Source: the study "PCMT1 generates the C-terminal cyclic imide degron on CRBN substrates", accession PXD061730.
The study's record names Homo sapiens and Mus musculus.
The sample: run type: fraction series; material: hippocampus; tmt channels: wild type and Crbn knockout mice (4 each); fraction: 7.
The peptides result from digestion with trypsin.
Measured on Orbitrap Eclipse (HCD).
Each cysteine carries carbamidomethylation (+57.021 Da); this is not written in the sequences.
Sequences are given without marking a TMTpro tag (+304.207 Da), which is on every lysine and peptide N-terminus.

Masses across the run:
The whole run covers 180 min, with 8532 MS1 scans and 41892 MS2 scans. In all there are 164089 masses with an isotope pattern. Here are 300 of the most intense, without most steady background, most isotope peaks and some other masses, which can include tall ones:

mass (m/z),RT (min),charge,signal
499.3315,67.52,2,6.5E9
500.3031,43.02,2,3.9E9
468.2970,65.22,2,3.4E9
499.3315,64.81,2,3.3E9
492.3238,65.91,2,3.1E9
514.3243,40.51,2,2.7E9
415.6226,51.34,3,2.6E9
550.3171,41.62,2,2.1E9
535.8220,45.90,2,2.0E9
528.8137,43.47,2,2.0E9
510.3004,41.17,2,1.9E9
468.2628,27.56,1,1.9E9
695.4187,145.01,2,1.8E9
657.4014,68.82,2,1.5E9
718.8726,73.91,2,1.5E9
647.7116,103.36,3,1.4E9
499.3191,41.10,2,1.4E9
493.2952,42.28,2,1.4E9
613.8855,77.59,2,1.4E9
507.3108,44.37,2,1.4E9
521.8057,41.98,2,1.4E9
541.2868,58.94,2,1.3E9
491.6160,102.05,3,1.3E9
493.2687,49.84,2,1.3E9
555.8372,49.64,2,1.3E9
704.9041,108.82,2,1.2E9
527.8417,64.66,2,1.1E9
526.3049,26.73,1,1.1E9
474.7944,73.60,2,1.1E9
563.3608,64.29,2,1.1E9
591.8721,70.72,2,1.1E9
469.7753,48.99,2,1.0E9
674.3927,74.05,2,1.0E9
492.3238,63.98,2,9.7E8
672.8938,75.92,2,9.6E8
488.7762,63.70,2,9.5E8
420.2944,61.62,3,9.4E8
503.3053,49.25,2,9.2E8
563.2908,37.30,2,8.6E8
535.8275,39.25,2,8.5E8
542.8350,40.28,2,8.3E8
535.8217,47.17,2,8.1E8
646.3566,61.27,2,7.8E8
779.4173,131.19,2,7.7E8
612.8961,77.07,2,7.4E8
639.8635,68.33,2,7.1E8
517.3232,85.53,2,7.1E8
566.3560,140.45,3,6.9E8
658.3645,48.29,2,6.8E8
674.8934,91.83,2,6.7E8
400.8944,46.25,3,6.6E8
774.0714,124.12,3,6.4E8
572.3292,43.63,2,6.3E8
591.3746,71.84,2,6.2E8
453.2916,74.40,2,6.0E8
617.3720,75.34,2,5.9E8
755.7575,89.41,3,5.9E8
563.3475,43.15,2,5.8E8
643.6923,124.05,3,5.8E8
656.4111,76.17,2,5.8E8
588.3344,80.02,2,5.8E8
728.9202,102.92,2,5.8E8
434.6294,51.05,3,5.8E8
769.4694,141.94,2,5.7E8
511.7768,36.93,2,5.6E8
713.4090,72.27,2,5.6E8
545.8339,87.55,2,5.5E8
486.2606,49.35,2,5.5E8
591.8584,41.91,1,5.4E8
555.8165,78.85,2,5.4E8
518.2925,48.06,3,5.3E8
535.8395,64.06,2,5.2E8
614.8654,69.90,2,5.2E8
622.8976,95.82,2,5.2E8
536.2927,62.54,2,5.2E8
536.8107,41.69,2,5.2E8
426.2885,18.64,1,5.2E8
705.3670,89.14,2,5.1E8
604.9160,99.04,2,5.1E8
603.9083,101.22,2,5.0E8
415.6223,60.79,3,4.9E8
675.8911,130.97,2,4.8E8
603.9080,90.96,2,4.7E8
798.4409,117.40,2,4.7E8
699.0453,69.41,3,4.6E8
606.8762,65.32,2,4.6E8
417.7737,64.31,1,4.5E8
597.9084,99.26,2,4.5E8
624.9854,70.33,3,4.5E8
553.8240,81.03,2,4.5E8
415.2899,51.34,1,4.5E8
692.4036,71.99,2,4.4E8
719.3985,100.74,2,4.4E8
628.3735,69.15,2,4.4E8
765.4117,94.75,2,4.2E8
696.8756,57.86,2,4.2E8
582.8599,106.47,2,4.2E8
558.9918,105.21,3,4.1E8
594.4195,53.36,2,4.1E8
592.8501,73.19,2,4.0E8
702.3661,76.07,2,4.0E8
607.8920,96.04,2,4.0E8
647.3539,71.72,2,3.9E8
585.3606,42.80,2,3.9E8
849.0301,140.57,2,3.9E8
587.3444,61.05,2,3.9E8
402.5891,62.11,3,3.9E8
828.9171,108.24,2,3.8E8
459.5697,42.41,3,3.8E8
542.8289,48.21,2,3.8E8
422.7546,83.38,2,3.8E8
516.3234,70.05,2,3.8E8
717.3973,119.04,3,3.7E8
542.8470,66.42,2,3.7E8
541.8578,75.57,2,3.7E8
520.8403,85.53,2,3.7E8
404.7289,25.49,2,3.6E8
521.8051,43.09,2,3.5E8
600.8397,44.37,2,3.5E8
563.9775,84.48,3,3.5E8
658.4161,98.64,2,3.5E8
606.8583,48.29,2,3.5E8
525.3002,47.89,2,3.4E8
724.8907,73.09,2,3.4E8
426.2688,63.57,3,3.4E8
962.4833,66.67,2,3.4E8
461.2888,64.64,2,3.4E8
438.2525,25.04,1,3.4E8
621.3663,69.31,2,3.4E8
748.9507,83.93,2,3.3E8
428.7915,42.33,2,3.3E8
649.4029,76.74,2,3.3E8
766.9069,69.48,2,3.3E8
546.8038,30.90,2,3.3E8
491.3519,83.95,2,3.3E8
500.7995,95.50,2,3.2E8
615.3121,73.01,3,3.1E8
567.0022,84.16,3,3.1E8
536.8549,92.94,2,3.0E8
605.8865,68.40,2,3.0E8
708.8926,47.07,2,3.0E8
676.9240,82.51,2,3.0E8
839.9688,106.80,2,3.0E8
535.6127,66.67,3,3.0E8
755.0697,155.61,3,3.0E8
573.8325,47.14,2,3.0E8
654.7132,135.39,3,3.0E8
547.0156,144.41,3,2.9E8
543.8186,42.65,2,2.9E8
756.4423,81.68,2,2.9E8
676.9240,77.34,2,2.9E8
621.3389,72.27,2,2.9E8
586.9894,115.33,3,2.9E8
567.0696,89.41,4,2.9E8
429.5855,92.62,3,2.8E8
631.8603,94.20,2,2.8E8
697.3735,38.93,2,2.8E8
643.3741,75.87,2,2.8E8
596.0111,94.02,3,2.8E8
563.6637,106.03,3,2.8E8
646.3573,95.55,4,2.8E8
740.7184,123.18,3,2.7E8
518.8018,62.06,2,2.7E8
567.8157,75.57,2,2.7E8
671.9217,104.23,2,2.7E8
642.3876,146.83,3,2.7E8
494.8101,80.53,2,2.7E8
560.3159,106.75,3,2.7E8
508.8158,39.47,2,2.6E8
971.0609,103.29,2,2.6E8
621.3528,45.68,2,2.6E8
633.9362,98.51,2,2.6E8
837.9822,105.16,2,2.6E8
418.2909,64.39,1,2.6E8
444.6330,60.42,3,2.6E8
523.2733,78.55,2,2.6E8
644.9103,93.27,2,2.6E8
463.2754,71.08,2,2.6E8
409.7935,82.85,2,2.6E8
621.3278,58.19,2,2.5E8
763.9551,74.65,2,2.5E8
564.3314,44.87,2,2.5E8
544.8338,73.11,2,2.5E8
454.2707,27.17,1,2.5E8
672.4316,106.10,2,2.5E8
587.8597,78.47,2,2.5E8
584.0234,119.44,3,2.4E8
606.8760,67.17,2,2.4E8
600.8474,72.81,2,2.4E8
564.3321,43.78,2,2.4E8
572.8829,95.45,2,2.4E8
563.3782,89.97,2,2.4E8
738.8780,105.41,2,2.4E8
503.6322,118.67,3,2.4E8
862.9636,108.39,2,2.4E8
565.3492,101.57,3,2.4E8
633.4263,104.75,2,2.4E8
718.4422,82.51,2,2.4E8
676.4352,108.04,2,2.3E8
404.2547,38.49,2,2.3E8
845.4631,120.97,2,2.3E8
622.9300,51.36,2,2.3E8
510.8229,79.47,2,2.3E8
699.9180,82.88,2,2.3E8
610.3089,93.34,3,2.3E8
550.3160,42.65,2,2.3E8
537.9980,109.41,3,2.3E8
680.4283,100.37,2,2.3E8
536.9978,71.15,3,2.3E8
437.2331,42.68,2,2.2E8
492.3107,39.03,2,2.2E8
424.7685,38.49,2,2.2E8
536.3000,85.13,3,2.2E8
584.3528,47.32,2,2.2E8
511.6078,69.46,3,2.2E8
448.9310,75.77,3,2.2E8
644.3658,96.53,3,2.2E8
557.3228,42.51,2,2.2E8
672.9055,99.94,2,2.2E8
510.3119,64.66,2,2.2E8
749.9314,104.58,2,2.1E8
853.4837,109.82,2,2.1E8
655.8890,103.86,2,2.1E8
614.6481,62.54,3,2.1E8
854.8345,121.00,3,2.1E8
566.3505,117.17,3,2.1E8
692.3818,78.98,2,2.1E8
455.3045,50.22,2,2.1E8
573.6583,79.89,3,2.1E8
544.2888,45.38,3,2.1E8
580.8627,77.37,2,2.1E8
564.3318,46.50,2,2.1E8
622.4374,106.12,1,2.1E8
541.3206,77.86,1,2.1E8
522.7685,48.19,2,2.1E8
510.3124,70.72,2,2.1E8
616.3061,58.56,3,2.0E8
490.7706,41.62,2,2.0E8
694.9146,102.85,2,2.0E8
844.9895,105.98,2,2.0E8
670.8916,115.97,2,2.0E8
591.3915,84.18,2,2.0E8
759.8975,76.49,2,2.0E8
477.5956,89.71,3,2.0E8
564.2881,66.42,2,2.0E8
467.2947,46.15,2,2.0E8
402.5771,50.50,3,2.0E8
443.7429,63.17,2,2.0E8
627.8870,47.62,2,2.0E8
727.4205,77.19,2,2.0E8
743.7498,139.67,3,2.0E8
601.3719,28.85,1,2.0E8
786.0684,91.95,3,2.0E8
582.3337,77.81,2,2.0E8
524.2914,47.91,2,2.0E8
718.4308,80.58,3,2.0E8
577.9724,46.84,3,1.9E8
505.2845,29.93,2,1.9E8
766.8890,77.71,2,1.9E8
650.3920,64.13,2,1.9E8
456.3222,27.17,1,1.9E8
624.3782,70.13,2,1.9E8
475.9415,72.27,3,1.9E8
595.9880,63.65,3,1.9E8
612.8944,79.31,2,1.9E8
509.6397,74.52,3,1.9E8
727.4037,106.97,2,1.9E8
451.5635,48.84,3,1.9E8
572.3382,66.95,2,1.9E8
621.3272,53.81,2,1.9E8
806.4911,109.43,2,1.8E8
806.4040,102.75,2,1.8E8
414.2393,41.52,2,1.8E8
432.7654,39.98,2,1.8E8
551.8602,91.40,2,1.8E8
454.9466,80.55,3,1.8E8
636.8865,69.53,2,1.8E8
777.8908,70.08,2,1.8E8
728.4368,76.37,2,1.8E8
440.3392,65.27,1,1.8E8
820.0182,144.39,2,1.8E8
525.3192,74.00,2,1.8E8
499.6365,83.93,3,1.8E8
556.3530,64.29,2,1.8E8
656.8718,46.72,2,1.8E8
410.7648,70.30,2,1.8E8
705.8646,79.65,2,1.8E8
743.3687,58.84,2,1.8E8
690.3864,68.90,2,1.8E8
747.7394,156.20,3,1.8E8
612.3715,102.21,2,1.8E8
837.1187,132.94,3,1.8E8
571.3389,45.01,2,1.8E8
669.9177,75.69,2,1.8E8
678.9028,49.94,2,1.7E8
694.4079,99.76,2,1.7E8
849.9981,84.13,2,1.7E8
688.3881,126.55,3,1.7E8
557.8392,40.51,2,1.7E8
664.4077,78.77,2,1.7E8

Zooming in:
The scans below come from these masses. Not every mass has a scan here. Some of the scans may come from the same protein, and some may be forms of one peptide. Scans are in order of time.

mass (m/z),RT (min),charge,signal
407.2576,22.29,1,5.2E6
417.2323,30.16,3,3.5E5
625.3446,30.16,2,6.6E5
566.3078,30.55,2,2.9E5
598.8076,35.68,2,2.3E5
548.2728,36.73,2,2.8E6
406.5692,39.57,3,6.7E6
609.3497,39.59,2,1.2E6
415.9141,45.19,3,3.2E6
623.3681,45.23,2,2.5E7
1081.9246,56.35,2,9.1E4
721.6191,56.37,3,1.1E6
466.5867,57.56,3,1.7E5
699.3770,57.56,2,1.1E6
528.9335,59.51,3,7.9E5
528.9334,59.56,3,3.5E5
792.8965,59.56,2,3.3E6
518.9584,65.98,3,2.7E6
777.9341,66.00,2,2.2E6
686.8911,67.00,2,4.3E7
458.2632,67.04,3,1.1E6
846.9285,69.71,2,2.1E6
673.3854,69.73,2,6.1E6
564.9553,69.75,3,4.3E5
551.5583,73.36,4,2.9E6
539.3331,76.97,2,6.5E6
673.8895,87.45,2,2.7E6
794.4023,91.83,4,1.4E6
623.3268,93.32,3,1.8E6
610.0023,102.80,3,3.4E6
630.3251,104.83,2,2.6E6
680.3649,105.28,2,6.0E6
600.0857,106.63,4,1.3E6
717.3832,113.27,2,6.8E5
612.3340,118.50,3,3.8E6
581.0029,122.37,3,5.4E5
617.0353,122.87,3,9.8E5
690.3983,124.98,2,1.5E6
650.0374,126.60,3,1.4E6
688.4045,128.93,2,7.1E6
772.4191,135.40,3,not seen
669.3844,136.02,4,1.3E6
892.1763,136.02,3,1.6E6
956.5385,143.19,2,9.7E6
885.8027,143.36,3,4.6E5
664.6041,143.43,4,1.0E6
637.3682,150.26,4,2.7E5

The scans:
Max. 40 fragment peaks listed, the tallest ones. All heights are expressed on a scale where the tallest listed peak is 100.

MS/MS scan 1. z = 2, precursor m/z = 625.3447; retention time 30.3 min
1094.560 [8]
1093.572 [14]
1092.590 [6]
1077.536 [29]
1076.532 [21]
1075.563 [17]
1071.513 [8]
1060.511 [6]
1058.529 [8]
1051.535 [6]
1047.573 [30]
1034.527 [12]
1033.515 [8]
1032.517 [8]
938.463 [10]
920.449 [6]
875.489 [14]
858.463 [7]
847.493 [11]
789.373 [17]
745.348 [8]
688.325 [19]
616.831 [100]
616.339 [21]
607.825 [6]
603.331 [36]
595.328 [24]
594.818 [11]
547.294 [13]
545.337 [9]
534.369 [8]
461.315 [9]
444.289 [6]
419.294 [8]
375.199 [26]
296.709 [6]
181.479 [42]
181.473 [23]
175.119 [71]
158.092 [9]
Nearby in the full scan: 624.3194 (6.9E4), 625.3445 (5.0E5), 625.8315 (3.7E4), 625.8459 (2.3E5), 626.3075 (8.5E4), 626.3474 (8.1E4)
Likeliest peptide: RTPSEAER - 90%
Fragment annotation:
175.119,y1
375.199,y3
688.325,y6
789.373,y7
461.315,b1
875.489,b5
1075.563,b7
158.092,y1-NH3
545.337,b2-NH3
858.463,b5-NH3
534.369,a2
847.493,a5
1047.573,a7
616.339,precursor-H2O++
616.831,precursor-NH3++

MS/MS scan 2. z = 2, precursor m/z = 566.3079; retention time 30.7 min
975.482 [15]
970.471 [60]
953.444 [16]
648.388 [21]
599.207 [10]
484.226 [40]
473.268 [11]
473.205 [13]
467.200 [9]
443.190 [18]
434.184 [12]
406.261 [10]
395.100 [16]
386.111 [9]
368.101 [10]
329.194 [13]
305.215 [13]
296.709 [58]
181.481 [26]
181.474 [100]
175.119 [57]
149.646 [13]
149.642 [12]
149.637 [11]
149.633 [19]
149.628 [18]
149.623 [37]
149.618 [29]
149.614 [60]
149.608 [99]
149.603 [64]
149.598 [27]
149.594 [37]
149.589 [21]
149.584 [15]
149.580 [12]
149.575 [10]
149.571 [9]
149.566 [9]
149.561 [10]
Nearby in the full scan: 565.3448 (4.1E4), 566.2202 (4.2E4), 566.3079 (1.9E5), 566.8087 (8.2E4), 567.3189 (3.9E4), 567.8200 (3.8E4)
Likeliest peptide: TIEHGDR - 80%; anything else - 20%
Fragment annotation:
175.119,y1
484.226,y4
406.261,b1
648.388,b3
467.200,y4-NH3
305.215,cleaved tag

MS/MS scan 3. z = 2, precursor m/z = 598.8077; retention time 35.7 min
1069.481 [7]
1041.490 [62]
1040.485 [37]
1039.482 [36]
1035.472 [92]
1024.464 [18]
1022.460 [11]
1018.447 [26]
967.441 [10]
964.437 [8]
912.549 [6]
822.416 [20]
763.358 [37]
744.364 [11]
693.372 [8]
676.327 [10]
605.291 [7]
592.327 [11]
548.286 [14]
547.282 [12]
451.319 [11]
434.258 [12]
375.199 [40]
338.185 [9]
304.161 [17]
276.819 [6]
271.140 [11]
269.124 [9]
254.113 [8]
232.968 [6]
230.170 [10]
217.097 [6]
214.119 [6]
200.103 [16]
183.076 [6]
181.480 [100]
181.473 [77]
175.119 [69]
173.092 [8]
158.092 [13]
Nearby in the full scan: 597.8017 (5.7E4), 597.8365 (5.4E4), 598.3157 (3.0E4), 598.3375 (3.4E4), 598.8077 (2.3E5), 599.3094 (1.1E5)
Likeliest peptide: ESATEAER - 99%
Fragment annotation:
175.119,y1
304.161,y2
375.199,y3
605.291,y5
676.327,y6
763.358,y7
434.258,b1
592.327,b3
693.372,b4
822.416,b5
158.092,y1-NH3

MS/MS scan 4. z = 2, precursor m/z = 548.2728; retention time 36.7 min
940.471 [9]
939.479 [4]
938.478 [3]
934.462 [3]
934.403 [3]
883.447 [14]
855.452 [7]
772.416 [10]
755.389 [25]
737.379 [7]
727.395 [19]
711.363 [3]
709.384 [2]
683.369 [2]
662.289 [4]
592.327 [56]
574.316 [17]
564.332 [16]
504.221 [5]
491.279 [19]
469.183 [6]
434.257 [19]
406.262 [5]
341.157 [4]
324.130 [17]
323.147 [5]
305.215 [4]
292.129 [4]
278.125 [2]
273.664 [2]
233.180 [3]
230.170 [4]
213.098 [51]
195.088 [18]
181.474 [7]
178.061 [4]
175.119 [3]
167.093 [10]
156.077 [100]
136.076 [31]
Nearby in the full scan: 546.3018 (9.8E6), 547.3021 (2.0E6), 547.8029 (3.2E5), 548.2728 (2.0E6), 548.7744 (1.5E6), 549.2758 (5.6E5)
Likeliest peptide: EGTYQGH - 99%
Fragment annotation:
156.077,y1
213.098,y2
341.157,y3
504.221,y4
662.289,y6
434.257,b1
491.279,b2
592.327,b3
755.389,b4
883.447,b5
940.471,b6
195.088,y2-H2O
323.147,y3-H2O
324.130,y3-NH3
574.316,b3-H2O
737.379,b4-H2O
406.262,a1
564.332,a3
727.395,a4
855.452,a5
292.129,int. YQ
136.076,Y immonium
305.215,cleaved tag

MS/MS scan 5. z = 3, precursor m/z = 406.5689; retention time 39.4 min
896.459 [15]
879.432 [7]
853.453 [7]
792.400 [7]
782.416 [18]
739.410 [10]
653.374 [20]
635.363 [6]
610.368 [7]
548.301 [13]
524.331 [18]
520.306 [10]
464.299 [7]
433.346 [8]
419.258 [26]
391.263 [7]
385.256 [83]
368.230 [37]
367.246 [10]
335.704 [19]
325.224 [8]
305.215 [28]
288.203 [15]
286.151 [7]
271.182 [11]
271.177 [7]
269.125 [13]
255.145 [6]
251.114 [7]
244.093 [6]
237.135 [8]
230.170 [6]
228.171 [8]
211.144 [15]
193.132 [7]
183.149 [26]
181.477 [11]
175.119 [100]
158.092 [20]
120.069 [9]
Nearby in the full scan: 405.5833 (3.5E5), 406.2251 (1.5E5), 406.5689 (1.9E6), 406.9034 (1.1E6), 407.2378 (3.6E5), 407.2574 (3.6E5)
Likeliest peptide: NEERPLR - 99%
Fragment annotation:
175.119,y1
288.203,y2
385.256,y3
193.132,y3++
271.182,y4++
335.704,y5++
419.258,b1
548.301,b2
158.092,y1-NH3
271.177,y2-NH3
367.246,y3-H2O
368.230,y3-NH3
524.331,y4-NH3
653.374,y5-NH3
782.416,y6-NH3
391.263,a1
520.306,a2
183.149,int. PL-CO
211.144,int. PL
286.151,int. ER
305.215,cleaved tag

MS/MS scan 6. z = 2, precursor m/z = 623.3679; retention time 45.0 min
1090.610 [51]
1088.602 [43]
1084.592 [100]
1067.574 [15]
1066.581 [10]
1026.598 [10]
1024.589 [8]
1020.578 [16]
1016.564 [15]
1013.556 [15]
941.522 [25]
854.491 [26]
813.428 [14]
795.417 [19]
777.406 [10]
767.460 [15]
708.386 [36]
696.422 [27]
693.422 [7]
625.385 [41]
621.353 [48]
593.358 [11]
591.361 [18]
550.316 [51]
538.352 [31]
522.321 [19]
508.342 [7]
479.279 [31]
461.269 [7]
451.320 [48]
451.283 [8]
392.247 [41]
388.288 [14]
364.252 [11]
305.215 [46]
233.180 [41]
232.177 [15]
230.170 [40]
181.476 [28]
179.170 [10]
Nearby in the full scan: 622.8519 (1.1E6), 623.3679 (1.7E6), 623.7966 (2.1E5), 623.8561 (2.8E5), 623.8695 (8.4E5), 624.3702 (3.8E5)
Likeliest peptide: SSTSAGK - 98%
Fragment annotation:
451.320,y1
508.342,y2
767.460,y5
854.491,y6
392.247,b1
479.279,b2
795.417,b6
461.269,b2-H2O
777.406,b6-H2O
364.252,a1
451.283,a2
305.215,cleaved tag

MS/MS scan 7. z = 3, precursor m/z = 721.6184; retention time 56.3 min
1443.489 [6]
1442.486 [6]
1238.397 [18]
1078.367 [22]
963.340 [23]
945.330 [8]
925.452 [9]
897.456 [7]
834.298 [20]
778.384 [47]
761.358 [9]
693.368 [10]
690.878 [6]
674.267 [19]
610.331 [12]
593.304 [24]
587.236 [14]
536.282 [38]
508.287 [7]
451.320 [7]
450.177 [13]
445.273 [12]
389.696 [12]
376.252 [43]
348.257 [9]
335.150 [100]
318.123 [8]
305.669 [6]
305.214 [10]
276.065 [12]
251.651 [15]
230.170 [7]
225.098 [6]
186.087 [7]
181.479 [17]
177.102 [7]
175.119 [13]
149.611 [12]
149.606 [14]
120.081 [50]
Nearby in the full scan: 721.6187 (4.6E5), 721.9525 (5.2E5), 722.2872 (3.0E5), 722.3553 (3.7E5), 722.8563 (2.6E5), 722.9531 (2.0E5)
Likeliest peptide: ACGQGFCDECSHDCR - 99%
Fragment annotation:
175.119,y1
335.150,y2
450.177,y3
587.236,y4
674.267,y5
834.298,y6
963.340,y7
1078.367,y8
1238.397,y9
1442.486,y11
376.252,b1
536.282,b2
593.304,b3
778.384,b5
925.452,b6
318.123,y2-NH3
945.330,y7-H2O
761.358,b5-NH3
348.257,a1
508.287,a2
897.456,a6
186.087,int. GQ
225.098,int. SH
276.065,int. CD
120.081,F immonium
305.214,cleaved tag
1443.489,y11 isotope

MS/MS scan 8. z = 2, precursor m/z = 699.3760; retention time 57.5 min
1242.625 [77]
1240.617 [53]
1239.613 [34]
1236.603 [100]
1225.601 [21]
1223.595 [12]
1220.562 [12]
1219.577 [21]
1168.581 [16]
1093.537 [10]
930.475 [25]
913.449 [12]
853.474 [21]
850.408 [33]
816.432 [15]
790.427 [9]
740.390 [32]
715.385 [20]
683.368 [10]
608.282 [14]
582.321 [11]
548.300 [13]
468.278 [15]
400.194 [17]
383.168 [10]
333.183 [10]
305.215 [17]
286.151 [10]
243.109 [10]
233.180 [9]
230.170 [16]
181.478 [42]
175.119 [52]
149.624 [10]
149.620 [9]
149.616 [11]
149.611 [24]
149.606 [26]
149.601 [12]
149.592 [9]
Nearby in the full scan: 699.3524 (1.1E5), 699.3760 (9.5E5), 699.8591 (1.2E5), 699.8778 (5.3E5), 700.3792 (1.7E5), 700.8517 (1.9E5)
Likeliest peptide: YNTGLQNQR - 99%
Fragment annotation:
175.119,y1
715.385,y6
816.432,y7
930.475,y8
468.278,b1
582.321,b2
683.368,b3
740.390,b4
853.474,b5
286.151,y2-NH3
400.194,y3-NH3
913.449,y8-NH3
305.215,cleaved tag

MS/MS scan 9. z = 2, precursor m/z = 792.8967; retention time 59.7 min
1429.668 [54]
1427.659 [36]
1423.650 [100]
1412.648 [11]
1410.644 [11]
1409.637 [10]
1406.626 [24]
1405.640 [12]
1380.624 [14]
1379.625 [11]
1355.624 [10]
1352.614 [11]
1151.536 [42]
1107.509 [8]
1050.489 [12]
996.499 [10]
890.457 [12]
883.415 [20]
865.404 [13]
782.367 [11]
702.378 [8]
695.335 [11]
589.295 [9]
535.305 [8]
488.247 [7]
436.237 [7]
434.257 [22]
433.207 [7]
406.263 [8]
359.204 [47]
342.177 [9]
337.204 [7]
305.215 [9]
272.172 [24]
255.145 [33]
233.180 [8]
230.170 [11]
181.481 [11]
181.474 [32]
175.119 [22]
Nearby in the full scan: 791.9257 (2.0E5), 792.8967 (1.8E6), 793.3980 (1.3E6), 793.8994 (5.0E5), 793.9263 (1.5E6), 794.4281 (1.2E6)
Likeliest peptide: ETCSTLTESPR - 99%
Fragment annotation:
175.119,y1
272.172,y2
359.204,y3
488.247,y4
589.295,y5
702.378,y6
890.457,y8
1050.489,y9
1151.536,y10
434.257,b1
535.305,b2
695.335,b3
782.367,b4
883.415,b5
996.499,b6
255.145,y2-NH3
342.177,y3-NH3
865.404,b5-H2O
406.263,a1
305.215,cleaved tag

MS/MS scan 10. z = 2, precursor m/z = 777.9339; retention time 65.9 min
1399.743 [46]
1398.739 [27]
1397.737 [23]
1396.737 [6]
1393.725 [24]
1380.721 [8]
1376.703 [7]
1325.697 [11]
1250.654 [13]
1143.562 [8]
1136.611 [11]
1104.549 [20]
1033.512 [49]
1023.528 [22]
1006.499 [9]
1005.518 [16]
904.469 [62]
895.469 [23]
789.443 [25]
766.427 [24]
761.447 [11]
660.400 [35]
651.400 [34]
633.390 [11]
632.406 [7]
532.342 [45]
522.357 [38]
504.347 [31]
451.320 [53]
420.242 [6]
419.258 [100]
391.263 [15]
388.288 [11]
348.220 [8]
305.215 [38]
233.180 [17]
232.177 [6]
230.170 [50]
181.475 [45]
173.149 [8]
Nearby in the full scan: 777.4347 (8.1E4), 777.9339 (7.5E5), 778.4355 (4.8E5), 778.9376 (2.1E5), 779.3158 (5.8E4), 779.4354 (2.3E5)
Likeliest peptide: NIQEDEAK - 99%
Fragment annotation:
451.320,y1
522.357,y2
651.400,y3
766.427,y4
895.469,y5
1023.528,y6
1136.611,y7
419.258,b1
532.342,b2
660.400,b3
789.443,b4
904.469,b5
1033.512,b6
1104.549,b7
633.390,y3-H2O
1005.518,y6-H2O
1006.499,y6-NH3
391.263,a1
504.347,a2
632.406,a3
761.447,a4
305.215,cleaved tag

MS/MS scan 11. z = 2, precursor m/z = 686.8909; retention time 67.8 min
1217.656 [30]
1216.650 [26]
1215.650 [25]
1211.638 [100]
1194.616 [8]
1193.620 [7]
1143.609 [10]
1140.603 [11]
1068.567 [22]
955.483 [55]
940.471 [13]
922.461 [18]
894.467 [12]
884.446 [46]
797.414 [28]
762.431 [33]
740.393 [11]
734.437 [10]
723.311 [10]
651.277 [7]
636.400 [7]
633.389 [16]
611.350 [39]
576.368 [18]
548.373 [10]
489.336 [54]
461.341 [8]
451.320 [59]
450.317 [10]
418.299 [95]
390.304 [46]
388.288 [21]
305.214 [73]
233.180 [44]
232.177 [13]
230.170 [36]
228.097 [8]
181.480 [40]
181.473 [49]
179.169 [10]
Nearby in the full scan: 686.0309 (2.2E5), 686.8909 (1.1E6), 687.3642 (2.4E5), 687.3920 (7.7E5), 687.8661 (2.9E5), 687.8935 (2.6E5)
Likeliest peptide: LASGECK - 99%
Fragment annotation:
451.320,y1
611.350,y2
740.393,y3
797.414,y4
884.446,y5
955.483,y6
418.299,b1
489.336,b2
576.368,b3
633.389,b4
762.431,b5
922.461,b6
390.304,a1
461.341,a2
548.373,a3
734.437,a5
894.467,a6
305.214,cleaved tag

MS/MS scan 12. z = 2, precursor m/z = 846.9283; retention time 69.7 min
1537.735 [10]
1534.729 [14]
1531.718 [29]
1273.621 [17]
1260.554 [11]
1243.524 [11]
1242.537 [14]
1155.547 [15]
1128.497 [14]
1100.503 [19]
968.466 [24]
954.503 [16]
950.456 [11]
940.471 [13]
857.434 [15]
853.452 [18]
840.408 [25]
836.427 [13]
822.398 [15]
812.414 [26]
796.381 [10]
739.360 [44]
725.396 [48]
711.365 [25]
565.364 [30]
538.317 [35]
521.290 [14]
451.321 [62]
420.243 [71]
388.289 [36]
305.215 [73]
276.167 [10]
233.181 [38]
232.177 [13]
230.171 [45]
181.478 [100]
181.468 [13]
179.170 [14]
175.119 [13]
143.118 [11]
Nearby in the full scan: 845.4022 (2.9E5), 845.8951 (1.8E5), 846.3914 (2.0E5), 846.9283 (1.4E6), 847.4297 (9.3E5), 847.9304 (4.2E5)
Likeliest peptide: DTW[Dioxidation]TQCNK - 90%
Fragment annotation:
451.321,y1
565.364,y2
725.396,y3
853.452,y4
954.503,y5
1273.621,y7
420.243,b1
521.290,b2
739.360,b3
840.408,b4
968.466,b5
1128.497,b6
1242.537,b7
836.427,y4-NH3
1155.547,y6-NH3
822.398,b4-H2O
950.456,b5-H2O
711.365,a3
812.414,a4
940.471,a5
1100.503,a6
305.215,cleaved tag

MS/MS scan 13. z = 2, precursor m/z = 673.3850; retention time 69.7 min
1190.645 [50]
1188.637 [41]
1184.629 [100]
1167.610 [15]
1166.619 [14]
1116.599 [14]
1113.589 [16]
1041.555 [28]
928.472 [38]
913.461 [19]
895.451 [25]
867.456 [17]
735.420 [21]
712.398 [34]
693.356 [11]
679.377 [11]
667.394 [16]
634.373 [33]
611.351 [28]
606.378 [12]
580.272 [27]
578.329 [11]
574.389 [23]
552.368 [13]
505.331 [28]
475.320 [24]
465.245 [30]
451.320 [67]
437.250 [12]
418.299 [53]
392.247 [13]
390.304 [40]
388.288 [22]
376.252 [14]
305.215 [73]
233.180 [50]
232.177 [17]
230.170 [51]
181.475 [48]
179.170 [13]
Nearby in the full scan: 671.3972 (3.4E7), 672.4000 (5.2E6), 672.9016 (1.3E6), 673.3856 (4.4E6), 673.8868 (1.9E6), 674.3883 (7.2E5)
Likeliest peptide: ISEM[Oxidation]GGK - 40%; anything else - 60%
Fragment annotation:
451.320,y1
712.398,y4
928.472,y6
418.299,b1
505.331,b2
634.373,b3
895.451,b6
390.304,a1
606.378,a3
867.456,a6
305.215,cleaved tag

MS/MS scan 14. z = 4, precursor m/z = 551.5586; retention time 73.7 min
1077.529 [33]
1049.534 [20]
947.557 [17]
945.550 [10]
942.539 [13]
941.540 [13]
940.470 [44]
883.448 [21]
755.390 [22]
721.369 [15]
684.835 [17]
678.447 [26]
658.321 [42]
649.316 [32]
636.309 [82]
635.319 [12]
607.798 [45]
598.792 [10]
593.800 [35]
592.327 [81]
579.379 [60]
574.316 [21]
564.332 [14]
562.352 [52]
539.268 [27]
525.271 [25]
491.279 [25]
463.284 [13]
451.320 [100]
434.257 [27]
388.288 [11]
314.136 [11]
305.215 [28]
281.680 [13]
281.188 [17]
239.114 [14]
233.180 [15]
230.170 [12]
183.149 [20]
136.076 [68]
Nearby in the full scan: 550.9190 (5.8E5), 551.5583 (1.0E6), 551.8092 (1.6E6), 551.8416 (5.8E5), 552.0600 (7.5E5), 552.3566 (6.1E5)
Relative to scan 4, the neutral mass is about 1107.67 Da heavier. The peaks in common include scan 4's b1, b2, b3, b4, b5 and b6.
Likeliest peptide: EGTYQGHHTPIVQK - 99%
Fragment annotation:
451.320,y1
579.379,y2
678.447,y3
434.257,b1
491.279,b2
592.327,b3
755.390,b4
883.448,b5
940.470,b6
1077.529,b7
539.268,b7++
607.798,b8++
658.321,b9++
562.352,y2-NH3
281.680,y2-NH3++
574.316,b3-H2O
598.792,b8-H2O++
649.316,b9-H2O++
463.284,a2
564.332,a3
1049.534,a7
239.114,int. HT
136.076,Y immonium
305.215,cleaved tag

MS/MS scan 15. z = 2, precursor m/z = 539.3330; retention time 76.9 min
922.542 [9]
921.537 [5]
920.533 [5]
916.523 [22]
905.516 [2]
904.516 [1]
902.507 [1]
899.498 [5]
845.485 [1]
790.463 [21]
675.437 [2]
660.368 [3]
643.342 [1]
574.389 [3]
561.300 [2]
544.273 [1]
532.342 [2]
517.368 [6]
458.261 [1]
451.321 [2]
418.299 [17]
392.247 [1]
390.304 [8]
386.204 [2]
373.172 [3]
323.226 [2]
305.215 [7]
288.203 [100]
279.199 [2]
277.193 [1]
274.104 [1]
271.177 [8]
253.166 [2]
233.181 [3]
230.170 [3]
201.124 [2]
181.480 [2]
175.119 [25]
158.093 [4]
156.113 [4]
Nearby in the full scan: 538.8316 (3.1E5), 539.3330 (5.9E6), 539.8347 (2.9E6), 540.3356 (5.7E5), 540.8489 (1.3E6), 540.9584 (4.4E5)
Likeliest peptide: IVGTDIR - 99%
Fragment annotation:
175.119,y1
288.203,y2
561.300,y5
660.368,y6
418.299,b1
517.368,b2
574.389,b3
675.437,b4
790.463,b5
158.093,y1-NH3
271.177,y2-NH3
386.204,y3-NH3
544.273,y5-NH3
643.342,y6-NH3
390.304,a1
274.104,int. GTD
373.172,int. VGTD
305.215,cleaved tag

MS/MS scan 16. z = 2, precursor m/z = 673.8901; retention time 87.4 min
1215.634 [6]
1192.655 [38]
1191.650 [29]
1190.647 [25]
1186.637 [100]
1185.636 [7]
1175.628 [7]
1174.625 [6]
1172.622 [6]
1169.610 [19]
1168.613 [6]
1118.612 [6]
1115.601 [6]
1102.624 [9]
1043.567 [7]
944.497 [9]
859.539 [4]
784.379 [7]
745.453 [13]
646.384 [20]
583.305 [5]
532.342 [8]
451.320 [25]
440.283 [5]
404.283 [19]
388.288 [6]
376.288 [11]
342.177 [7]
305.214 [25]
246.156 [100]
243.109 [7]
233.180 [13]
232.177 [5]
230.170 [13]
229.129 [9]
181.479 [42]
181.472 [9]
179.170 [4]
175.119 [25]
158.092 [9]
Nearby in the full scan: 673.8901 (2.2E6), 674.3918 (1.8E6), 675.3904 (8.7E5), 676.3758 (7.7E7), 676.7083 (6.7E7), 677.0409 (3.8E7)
Likeliest peptide: VQNVLQDAR - 99%
Fragment annotation:
175.119,y1
246.156,y2
404.283,b1
532.342,b2
646.384,b3
745.453,b4
158.092,y1-NH3
229.129,y2-NH3
376.288,a1
342.177,int. QNV
305.214,cleaved tag

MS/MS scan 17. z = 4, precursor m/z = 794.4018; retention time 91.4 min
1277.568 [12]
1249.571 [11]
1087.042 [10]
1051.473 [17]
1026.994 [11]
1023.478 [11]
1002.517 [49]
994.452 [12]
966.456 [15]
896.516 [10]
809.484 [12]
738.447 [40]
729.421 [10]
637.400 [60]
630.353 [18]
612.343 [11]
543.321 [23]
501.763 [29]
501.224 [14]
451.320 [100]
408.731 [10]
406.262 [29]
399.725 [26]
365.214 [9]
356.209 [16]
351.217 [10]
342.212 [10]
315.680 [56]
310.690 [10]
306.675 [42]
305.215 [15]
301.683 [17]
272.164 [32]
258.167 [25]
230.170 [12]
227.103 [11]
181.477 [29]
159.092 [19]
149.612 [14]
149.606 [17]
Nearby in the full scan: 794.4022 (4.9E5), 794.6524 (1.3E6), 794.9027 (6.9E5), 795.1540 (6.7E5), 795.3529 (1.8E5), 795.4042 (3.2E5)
Likeliest peptide: THSVSADPSCRPGPGGQGPESATWK - 99%
Fragment annotation:
451.320,y1
637.400,y2
738.447,y3
809.484,y4
896.516,y5
1087.042,y18++
406.262,b1
543.321,b2
272.164,b2++
630.353,b3
315.680,b3++
729.421,b4
365.214,b4++
408.731,b5++
1002.517,b7
501.763,b7++
1026.994,b18++
310.690,y2-NH3++
612.343,b3-H2O
306.675,b3-H2O++
356.209,b4-H2O++
399.725,b5-H2O++
227.103,int. PE
501.224,int. PSCR
159.092,W immonium
305.215,cleaved tag

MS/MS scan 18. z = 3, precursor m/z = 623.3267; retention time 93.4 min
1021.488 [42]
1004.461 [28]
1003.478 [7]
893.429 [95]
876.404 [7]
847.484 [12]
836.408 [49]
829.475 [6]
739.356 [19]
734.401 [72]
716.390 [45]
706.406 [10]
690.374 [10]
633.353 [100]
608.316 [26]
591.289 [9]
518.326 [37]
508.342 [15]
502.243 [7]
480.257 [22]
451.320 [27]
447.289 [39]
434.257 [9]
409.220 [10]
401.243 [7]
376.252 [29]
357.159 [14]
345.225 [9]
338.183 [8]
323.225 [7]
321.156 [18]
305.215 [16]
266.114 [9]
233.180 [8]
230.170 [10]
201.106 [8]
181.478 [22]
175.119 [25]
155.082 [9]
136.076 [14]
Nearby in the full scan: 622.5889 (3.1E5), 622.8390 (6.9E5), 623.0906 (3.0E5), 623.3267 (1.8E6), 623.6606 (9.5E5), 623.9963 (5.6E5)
Likeliest peptide: AAADTLQGPMQAAYR - 99%
Fragment annotation:
175.119,y1
338.183,y2
409.220,y3
480.257,y4
608.316,y5
739.356,y6
836.408,y7
893.429,y8
1021.488,y9
376.252,b1
447.289,b2
518.326,b3
633.353,b4
734.401,b5
847.484,b6
321.156,y2-NH3
591.289,y5-NH3
876.404,y8-NH3
1004.461,y9-NH3
716.390,b5-H2O
829.475,b6-H2O
706.406,a5
155.082,int. GP
357.159,int. PMQ
136.076,Y immonium
305.215,cleaved tag

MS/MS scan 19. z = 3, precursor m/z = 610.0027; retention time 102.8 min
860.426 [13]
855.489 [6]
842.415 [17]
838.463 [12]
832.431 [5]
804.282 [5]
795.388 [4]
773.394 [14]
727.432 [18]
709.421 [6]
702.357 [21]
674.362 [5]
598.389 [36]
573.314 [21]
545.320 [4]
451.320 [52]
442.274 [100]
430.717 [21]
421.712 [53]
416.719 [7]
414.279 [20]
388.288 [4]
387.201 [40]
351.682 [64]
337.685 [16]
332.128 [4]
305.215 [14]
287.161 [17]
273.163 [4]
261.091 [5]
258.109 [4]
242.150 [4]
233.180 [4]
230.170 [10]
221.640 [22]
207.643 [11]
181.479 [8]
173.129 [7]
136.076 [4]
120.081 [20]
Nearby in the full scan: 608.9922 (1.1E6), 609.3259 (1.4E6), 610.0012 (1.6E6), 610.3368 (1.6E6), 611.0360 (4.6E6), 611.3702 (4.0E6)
Likeliest peptide: HMEASLQEFK - 99%
Fragment annotation:
451.320,y1
598.389,y2
727.432,y3
855.489,y4
442.274,b1
221.640,b1++
573.314,b2
287.161,b2++
702.357,b3
351.682,b3++
773.394,b4
387.201,b4++
860.426,b5
430.717,b5++
709.421,y3-H2O
838.463,y4-NH3
842.415,b5-H2O
421.712,b5-H2O++
414.279,a1
545.320,a2
674.362,a3
832.431,a5
242.150,int. LQ
258.109,int. QE
261.091,int. ME
332.128,int. MEA
120.081,F immonium
305.215,cleaved tag

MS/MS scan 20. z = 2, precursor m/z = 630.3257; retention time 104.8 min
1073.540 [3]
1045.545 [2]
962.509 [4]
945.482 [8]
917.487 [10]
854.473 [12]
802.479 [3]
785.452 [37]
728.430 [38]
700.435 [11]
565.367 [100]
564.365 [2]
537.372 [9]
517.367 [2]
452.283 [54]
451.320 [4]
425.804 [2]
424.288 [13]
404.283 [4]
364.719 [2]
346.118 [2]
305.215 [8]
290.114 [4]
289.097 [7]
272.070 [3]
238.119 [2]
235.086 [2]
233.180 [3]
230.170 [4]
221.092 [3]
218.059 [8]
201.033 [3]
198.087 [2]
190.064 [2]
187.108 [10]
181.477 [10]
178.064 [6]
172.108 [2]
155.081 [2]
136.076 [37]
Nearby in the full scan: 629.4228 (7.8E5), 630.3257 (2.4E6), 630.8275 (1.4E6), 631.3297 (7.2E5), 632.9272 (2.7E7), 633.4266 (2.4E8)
Likeliest peptide: FLYGCQAP - 98%
Fragment annotation:
187.108,y2
452.283,b1
565.367,b2
728.430,b3
785.452,b4
945.482,b5
1073.540,b6
424.288,a1
537.372,a2
700.435,a3
917.487,a5
1045.545,a6
190.064,int. GC-CO
218.059,int. GC
221.092,int. YG
289.097,int. CQ
346.118,int. GCQ
136.076,Y immonium
305.215,cleaved tag

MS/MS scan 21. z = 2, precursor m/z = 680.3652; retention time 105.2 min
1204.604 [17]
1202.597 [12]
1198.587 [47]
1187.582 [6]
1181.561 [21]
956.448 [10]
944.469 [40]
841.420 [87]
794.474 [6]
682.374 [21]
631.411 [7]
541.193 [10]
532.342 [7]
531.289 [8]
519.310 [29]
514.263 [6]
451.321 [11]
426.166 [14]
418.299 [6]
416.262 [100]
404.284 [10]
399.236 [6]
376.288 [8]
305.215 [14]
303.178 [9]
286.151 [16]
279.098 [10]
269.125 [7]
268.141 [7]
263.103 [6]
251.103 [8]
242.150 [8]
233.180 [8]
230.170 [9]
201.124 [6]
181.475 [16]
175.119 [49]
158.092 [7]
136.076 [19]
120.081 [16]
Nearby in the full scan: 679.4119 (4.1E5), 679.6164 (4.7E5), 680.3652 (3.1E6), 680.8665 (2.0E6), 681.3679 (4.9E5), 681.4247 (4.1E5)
Likeliest peptide: VDYFDLQR - 99%
Fragment annotation:
175.119,y1
303.178,y2
416.262,y3
531.289,y4
841.420,y6
956.448,y7
404.284,b1
519.310,b2
682.374,b3
944.469,b5
158.092,y1-NH3
286.151,y2-NH3
399.236,y3-NH3
514.263,y4-NH3
376.288,a1
242.150,int. LQ
251.103,int. DY-CO
263.103,int. FD
279.098,int. DY
426.166,int. DYF
541.193,int. DYFD
120.081,F immonium
136.076,Y immonium
305.215,cleaved tag

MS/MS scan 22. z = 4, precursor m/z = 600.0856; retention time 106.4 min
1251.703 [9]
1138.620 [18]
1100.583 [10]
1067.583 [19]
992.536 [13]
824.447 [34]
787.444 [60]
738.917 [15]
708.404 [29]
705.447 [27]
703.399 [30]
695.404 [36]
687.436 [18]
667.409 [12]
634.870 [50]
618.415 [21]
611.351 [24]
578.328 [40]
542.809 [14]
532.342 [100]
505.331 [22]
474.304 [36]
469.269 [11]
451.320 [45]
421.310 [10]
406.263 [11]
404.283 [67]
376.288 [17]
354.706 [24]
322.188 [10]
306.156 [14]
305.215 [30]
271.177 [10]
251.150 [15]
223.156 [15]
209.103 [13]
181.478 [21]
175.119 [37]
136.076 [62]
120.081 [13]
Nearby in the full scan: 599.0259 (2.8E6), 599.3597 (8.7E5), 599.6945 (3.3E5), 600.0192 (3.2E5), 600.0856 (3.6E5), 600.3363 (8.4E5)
Likeliest peptide: VQYEPAHLAPLREDSVLR - 99%
Fragment annotation:
175.119,y1
474.304,y4
542.809,y9++
578.328,y10++
634.870,y11++
703.399,y12++
469.269,y12+++
738.917,y13++
787.444,y14++
404.283,b1
532.342,b2
695.404,b3
824.447,b4
992.536,b6
271.177,y2-NH3
1067.583,y9-NH3
1138.620,y10-NH3
1251.703,y11-NH3
376.288,a1
667.409,a3
209.103,int. AH
223.156,int. HL-CO
251.150,int. HL
306.156,int. PAH
322.188,int. AHL
136.076,Y immonium
305.215,cleaved tag

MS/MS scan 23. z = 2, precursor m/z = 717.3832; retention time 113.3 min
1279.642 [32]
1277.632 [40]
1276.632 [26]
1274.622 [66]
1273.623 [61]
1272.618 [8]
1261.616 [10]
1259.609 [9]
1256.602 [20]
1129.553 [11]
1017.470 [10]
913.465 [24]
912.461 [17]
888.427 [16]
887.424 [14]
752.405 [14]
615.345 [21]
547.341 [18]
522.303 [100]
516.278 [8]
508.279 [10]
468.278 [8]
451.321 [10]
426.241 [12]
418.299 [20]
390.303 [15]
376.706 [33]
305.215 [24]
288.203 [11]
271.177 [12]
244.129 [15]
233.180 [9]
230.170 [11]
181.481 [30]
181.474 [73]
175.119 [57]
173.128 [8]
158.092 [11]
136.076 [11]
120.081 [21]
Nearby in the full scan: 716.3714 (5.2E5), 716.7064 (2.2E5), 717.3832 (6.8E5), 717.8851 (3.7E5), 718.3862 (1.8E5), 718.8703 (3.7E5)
Likeliest peptide: LEYSDFSIR - 99%
Fragment annotation:
175.119,y1
288.203,y2
522.303,y4
887.424,y7
418.299,b1
547.341,b2
912.461,b5
158.092,y1-NH3
271.177,y2-NH3
390.303,a1
120.081,F immonium
136.076,Y immonium
305.215,cleaved tag

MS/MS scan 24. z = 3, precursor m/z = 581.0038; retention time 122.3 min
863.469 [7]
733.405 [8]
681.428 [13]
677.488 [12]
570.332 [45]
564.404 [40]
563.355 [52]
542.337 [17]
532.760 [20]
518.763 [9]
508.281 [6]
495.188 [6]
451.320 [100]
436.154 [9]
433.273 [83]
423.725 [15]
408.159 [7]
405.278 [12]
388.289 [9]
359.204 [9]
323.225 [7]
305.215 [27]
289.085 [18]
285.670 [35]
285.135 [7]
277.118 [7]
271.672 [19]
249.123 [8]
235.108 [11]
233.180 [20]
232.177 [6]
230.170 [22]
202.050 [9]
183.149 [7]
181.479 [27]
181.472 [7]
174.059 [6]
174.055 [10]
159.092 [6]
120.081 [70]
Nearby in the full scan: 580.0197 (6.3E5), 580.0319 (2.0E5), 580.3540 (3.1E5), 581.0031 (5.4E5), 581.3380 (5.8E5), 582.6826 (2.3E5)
Likeliest peptide: QHFEW[Dioxidation]LLK - 90%
Fragment annotation:
451.320,y1
564.404,y2
677.488,y3
433.273,b1
570.332,b2
285.670,b2++
359.204,b3++
423.725,b4++
532.760,b5++
405.278,a1
542.337,a2
249.123,int. FE-CO
277.118,int. FE
285.135,int. HF
495.188,int. FEW[Dioxidation]
120.081,F immonium
159.092,W immonium
305.215,cleaved tag

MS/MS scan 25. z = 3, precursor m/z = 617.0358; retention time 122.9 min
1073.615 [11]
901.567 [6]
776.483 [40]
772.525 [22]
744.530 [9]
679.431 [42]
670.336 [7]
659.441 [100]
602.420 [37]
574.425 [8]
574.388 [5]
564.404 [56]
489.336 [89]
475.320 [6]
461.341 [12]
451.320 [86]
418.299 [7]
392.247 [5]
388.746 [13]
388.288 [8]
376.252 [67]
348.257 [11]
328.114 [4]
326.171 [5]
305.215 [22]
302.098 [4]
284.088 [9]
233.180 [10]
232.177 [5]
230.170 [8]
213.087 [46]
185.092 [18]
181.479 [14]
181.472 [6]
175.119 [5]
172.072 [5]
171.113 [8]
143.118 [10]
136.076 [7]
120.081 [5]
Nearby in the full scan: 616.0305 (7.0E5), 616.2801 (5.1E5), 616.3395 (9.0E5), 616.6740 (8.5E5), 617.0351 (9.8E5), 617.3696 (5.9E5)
Likeliest peptide: ALIGLEGDPDLK - 99%
Fragment annotation:
451.320,y1
564.404,y2
679.431,y3
776.483,y4
388.746,y4++
376.252,b1
489.336,b2
602.420,b3
659.441,b4
772.525,b5
901.567,b6
1073.615,b8
348.257,a1
461.341,a2
574.425,a3
744.530,a5
143.118,int. IG-CO
171.113,int. IG
185.092,int. DP-CO
213.087,int. DP
284.088,int. EGD-H2O
302.098,int. EGD
326.171,int. PDL
328.114,int. DPD
305.215,cleaved tag

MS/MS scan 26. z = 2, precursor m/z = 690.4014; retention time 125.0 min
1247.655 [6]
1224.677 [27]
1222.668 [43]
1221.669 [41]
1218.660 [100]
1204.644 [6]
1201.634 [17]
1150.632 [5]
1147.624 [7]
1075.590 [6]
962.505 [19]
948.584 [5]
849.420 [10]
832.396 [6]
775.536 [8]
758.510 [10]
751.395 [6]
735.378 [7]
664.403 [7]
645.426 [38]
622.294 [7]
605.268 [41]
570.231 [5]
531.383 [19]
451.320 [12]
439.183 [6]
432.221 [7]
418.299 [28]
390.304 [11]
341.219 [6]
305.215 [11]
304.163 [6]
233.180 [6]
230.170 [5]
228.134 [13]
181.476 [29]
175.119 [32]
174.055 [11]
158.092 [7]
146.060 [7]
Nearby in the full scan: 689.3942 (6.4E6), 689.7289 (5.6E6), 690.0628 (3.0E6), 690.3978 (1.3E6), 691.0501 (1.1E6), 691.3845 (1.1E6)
Likeliest peptide: LLNIW[Trp->Kynurenin]QER - 90%
Fragment annotation:
175.119,y1
304.163,y2
432.221,y3
622.294,y4
735.378,y5
849.420,y6
962.505,y7
418.299,b1
531.383,b2
645.426,b3
758.510,b4
948.584,b5
158.092,y1-NH3
605.268,y4-NH3
832.396,y6-NH3
390.304,a1
341.219,int. LNI
305.215,cleaved tag

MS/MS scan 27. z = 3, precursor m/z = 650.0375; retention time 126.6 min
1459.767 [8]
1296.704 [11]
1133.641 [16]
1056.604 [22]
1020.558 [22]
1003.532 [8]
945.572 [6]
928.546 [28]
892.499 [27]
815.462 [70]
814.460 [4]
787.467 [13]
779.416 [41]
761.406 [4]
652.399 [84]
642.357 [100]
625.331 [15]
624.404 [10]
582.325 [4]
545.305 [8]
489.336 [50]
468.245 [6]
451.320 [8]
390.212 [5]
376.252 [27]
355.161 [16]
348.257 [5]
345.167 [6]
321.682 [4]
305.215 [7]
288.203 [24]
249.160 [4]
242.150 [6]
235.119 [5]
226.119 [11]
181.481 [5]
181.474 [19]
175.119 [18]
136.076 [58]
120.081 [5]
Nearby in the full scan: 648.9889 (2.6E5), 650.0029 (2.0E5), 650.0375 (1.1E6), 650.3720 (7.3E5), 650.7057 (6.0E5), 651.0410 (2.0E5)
Likeliest peptide: ALYYLQIHPQELR - 99%
Fragment annotation:
175.119,y1
288.203,y2
545.305,y4
642.357,y5
321.682,y5++
779.416,y6
390.212,y6++
892.499,y7
1020.558,y8
1133.641,y9
1296.704,y10
1459.767,y11
376.252,b1
489.336,b2
652.399,b3
815.462,b4
928.546,b5
1056.604,b6
625.331,y5-NH3
761.406,y6-H2O
1003.532,y8-NH3
348.257,a1
624.404,a3
787.467,a4
226.119,int. PQ
235.119,int. HP
242.150,int. LQ
355.161,int. PQE
468.245,int. PQEL
136.076,Y immonium
305.215,cleaved tag

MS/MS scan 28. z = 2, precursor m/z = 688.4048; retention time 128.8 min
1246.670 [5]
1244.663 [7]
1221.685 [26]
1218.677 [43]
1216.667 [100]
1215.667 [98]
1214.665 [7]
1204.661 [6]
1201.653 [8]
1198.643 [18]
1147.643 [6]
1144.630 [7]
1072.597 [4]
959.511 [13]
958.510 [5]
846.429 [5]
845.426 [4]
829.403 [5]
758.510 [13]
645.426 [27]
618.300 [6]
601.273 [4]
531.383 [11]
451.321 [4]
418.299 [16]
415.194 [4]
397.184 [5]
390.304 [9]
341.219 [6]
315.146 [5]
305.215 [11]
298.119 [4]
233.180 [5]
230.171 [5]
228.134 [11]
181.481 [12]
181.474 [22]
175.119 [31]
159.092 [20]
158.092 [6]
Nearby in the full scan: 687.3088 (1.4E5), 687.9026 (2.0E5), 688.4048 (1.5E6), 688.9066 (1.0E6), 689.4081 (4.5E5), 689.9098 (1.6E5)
Relative to scan 26, this peptide measures about 3.99 Da lighter. Shared peaks include that scan's b1, b2, b3, b4 and y1. Moved by the same mass: that scan's y4 to 618.300, y6 to 845.426, y7 to 958.510.
Likeliest peptide: LLNIWQER - 99%
Fragment annotation:
175.119,y1
618.300,y4
845.426,y6
958.510,y7
418.299,b1
531.383,b2
645.426,b3
758.510,b4
158.092,y1-NH3
415.194,y3-NH3
601.273,y4-NH3
390.304,a1
341.219,int. LNI
159.092,W immonium
305.215,cleaved tag

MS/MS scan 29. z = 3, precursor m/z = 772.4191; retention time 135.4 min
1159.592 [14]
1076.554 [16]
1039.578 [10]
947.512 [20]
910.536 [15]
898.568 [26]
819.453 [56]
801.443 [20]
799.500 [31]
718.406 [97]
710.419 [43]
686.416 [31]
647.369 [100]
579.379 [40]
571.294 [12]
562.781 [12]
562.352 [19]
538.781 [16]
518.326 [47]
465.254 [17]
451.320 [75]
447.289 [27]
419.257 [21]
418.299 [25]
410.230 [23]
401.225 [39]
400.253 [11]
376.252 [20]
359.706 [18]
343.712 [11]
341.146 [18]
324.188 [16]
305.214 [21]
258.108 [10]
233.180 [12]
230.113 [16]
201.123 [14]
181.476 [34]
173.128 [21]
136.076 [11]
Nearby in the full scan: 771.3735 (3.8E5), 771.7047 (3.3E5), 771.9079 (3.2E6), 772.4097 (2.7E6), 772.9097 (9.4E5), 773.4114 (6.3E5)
Likeliest peptide: AAAEATQETVESLMQK - 99%
Fragment annotation:
451.320,y1
579.379,y2
710.419,y3
910.536,y5
1039.578,y6
376.252,b1
447.289,b2
518.326,b3
647.369,b4
718.406,b5
819.453,b6
947.512,b7
1076.554,b8
562.352,y2-NH3
801.443,b6-H2O
1159.592,b9-H2O
173.128,int. TV-CO
201.123,int. TV
230.113,int. TQ
258.108,int. QE
305.214,cleaved tag

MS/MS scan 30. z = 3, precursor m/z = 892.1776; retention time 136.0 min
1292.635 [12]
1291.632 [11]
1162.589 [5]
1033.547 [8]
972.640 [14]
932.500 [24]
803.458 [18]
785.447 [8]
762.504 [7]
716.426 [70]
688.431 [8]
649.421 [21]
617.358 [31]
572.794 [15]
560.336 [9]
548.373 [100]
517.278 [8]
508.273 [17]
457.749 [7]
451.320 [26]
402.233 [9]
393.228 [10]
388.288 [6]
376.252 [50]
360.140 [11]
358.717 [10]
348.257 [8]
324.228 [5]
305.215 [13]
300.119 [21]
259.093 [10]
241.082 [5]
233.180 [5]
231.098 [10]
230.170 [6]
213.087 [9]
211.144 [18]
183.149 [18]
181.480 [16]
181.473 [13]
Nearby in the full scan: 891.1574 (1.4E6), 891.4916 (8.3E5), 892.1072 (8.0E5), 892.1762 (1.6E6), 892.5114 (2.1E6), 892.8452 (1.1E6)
Likeliest peptide: APSGVSETEEVALQPLLTPK - 99%
Fragment annotation:
451.320,y1
548.373,y2
649.421,y3
762.504,y4
972.640,y6
376.252,b1
560.336,b3
617.358,b4
716.426,b5
803.458,b6
932.500,b7
1033.547,b8
1162.589,b9
1291.632,b10
785.447,b6-H2O
348.257,a1
688.431,a5
183.149,int. PL-CO
211.144,int. PL
213.087,int. ET-H2O
231.098,int. ET
241.082,int. EE-H2O
259.093,int. EE
324.228,int. PLL
360.140,int. ETE
305.215,cleaved tag
1292.635,b10 isotope

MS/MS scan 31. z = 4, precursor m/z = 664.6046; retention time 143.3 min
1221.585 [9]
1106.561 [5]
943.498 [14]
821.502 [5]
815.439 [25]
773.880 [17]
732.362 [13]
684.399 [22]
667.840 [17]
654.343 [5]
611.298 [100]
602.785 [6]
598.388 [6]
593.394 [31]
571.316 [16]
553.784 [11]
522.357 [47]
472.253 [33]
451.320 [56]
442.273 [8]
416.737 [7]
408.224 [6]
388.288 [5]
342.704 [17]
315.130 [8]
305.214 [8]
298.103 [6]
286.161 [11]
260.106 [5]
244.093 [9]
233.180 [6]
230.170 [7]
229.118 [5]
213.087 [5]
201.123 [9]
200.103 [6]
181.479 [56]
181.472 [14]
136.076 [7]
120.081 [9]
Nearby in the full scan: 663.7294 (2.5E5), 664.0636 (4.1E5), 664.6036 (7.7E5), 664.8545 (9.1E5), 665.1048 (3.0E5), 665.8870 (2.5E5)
Likeliest peptide: HELMQYDLETAAQDLAAK - 99%
Fragment annotation:
451.320,y1
522.357,y2
593.394,y3
821.502,y5
442.273,b1
571.316,b2
286.161,b2++
684.399,b3
342.704,b3++
815.439,b4
408.224,b4++
943.498,b5
472.253,b5++
1106.561,b6
553.784,b6++
1221.585,b7
611.298,b7++
667.840,b8++
732.362,b9++
602.785,b7-NH3++
773.880,b10-H2O++
200.103,int. AQ
201.123,int. DL-CO
229.118,int. DL
244.093,int. QD
260.106,int. MQ
315.130,int. AQD
136.076,Y immonium
305.214,cleaved tag

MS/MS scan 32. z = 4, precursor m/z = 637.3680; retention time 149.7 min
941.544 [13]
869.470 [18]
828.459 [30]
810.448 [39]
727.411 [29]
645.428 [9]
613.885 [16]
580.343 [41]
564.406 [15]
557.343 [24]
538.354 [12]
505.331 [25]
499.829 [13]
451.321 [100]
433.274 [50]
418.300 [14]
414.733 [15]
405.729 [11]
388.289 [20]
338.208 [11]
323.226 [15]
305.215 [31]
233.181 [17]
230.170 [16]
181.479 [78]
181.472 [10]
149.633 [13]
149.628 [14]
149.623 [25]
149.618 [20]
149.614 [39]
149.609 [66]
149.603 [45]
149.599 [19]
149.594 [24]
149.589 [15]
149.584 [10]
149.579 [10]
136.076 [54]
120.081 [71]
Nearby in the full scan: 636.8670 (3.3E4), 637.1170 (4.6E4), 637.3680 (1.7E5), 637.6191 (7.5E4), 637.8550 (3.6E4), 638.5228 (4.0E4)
Likeliest peptide: QFFTLYNTLDDKK with an M+1 precursor - 99%
Fragment annotation:
451.321,y1
499.829,y3++
557.343,y4++
613.885,y5++
433.274,b1
580.343,b2
727.411,b3
828.459,b4
941.544,b5
810.448,b4-H2O
120.081,F immonium
136.076,Y immonium
305.215,cleaved tag

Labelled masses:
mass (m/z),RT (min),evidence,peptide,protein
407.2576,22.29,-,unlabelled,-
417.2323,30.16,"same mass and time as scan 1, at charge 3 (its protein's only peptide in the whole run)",RTPSEAER,Numbl (rests on one peptide)
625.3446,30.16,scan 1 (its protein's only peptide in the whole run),RTPSEAER,Numbl (rests on one peptide)
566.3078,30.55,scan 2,TIEHGDR (uncertain),"Rnf123, if the peptide is right"
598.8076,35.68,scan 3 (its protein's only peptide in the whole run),ESATEAER,Pstpip1 (rests on one peptide)
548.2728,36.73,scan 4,EGTYQGH,mt-Co3
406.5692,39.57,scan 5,NEERPLR,Carmil2
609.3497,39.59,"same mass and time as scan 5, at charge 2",NEERPLR,Carmil2
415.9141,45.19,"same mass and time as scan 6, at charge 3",SSTSAGK,Astn2
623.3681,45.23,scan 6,SSTSAGK,Astn2
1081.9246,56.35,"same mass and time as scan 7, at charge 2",ACGQGFCDECSHDCR,Zfyve1
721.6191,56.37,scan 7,ACGQGFCDECSHDCR,Zfyve1
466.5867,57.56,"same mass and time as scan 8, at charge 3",YNTGLQNQR,Prep
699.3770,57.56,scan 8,YNTGLQNQR,Prep
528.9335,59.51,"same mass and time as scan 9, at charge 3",ETCSTLTESPR,Edc4
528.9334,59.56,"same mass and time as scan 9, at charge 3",ETCSTLTESPR,Edc4
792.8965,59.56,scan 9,ETCSTLTESPR,Edc4
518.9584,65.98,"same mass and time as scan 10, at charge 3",NIQEDEAK,Gabra2
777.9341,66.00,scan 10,NIQEDEAK,Gabra2
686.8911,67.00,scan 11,LASGECK,Adam22
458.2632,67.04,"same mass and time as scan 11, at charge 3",LASGECK,Adam22
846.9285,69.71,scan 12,DTW[Dioxidation]TQCNK,Adam22
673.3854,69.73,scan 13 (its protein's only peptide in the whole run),ISEM[Oxidation]GGK (only a guess),"Apon, if the peptide is right (rests on one peptide)"
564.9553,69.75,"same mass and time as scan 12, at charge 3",DTW[Dioxidation]TQCNK,Adam22
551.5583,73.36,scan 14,EGTYQGHHTPIVQK,mt-Co3
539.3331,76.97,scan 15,IVGTDIR,Rnf123
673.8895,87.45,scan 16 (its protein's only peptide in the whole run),VQNVLQDAR,Slc25a53 (rests on one peptide)
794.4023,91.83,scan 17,THSVSADPSCRPGPGGQGPESATWK,Carmil2
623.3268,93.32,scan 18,AAADTLQGPMQAAYR,Edc4
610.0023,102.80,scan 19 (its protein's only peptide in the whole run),HMEASLQEFK,Igfbp5 (rests on one peptide)
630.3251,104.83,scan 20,FLYGCQAP,Ddb1
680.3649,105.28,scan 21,VDYFDLQR,Rnf123
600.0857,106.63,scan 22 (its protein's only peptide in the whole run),VQYEPAHLAPLREDSVLR,Zbtb18 (rests on one peptide)
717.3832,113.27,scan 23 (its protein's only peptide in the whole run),LEYSDFSIR,Acyp2 (rests on one peptide)
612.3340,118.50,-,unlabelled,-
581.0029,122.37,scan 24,QHFEW[Dioxidation]LLK,Prep
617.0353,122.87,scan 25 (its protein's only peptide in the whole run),ALIGLEGDPDLK,Gtf3c1 (rests on one peptide)
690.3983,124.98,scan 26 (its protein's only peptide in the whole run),LLNIW[Trp->Kynurenin]QER,Rprd1b (rests on one peptide)
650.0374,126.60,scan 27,ALYYLQIHPQELR,Ddb1
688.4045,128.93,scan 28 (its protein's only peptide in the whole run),LLNIWQER,Rprd1b (rests on one peptide)
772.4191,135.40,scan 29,AAAEATQETVESLMQK,Astn2
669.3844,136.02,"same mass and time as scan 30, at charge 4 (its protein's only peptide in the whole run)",APSGVSETEEVALQPLLTPK,Zdhhc5 (rests on one peptide)
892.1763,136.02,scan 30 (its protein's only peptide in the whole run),APSGVSETEEVALQPLLTPK,Zdhhc5 (rests on one peptide)
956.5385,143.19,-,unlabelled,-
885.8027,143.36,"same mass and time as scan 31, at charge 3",HELMQYDLETAAQDLAAK,Snx4
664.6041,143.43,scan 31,HELMQYDLETAAQDLAAK,Snx4
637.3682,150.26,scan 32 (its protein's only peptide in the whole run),QFFTLYNTLDDKK with an M+1 precursor,Ccdc93 (rests on one peptide)

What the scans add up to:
- Scans 4 and 14: 2 peptides of Cytochrome c oxidase subunit 3 (mt-Co3, P00416). These scans cover residues 64-77 of its 261 residues.
- Scans 5 and 17: 2 peptides of Capping protein, Arp2/3 and myosin-I linker protein 2 (Carmil2, Q3V3V9). These scans cover residues 1154-1178 and 1232-1238 of its 1296 residues.
- Scans 6 and 29: 2 peptides of Astrotactin-2 (Astn2, Q80Z10). These scans cover residues 351-366 and 388-394 of its 1352 residues.
- Scans 8 and 24: 2 peptides of Prolyl endopeptidase (Prep, Q9QUR6). These scans cover residues 90-98 and 606-613 of its 710 residues.
- Scans 9 and 18: 2 peptides of Enhancer of mRNA-decapping protein 4 (Edc4, Q3UJB9). These scans cover residues 841-851 and 1106-1120 of its 1406 residues.
- Scans 11 and 12: 2 peptides of Disintegrin and metalloproteinase domain-containing protein 22 (Adam22, Q9R1V6). These scans cover residues 385-391 and 586-593 of its 904 residues.
- Scans 15 and 21: 2 peptides of E3 ubiquitin-protein ligase RNF123 (Rnf123, Q5XPI3). These scans cover residues 597-604 and 913-919 of its 1314 residues. Scan 2 may belong here too.
- Scans 20 and 27: 2 peptides of DNA damage-binding protein 1 (Ddb1, Q3U1J4). These scans cover residues 169-176 and 515-527 of its 1140 residues.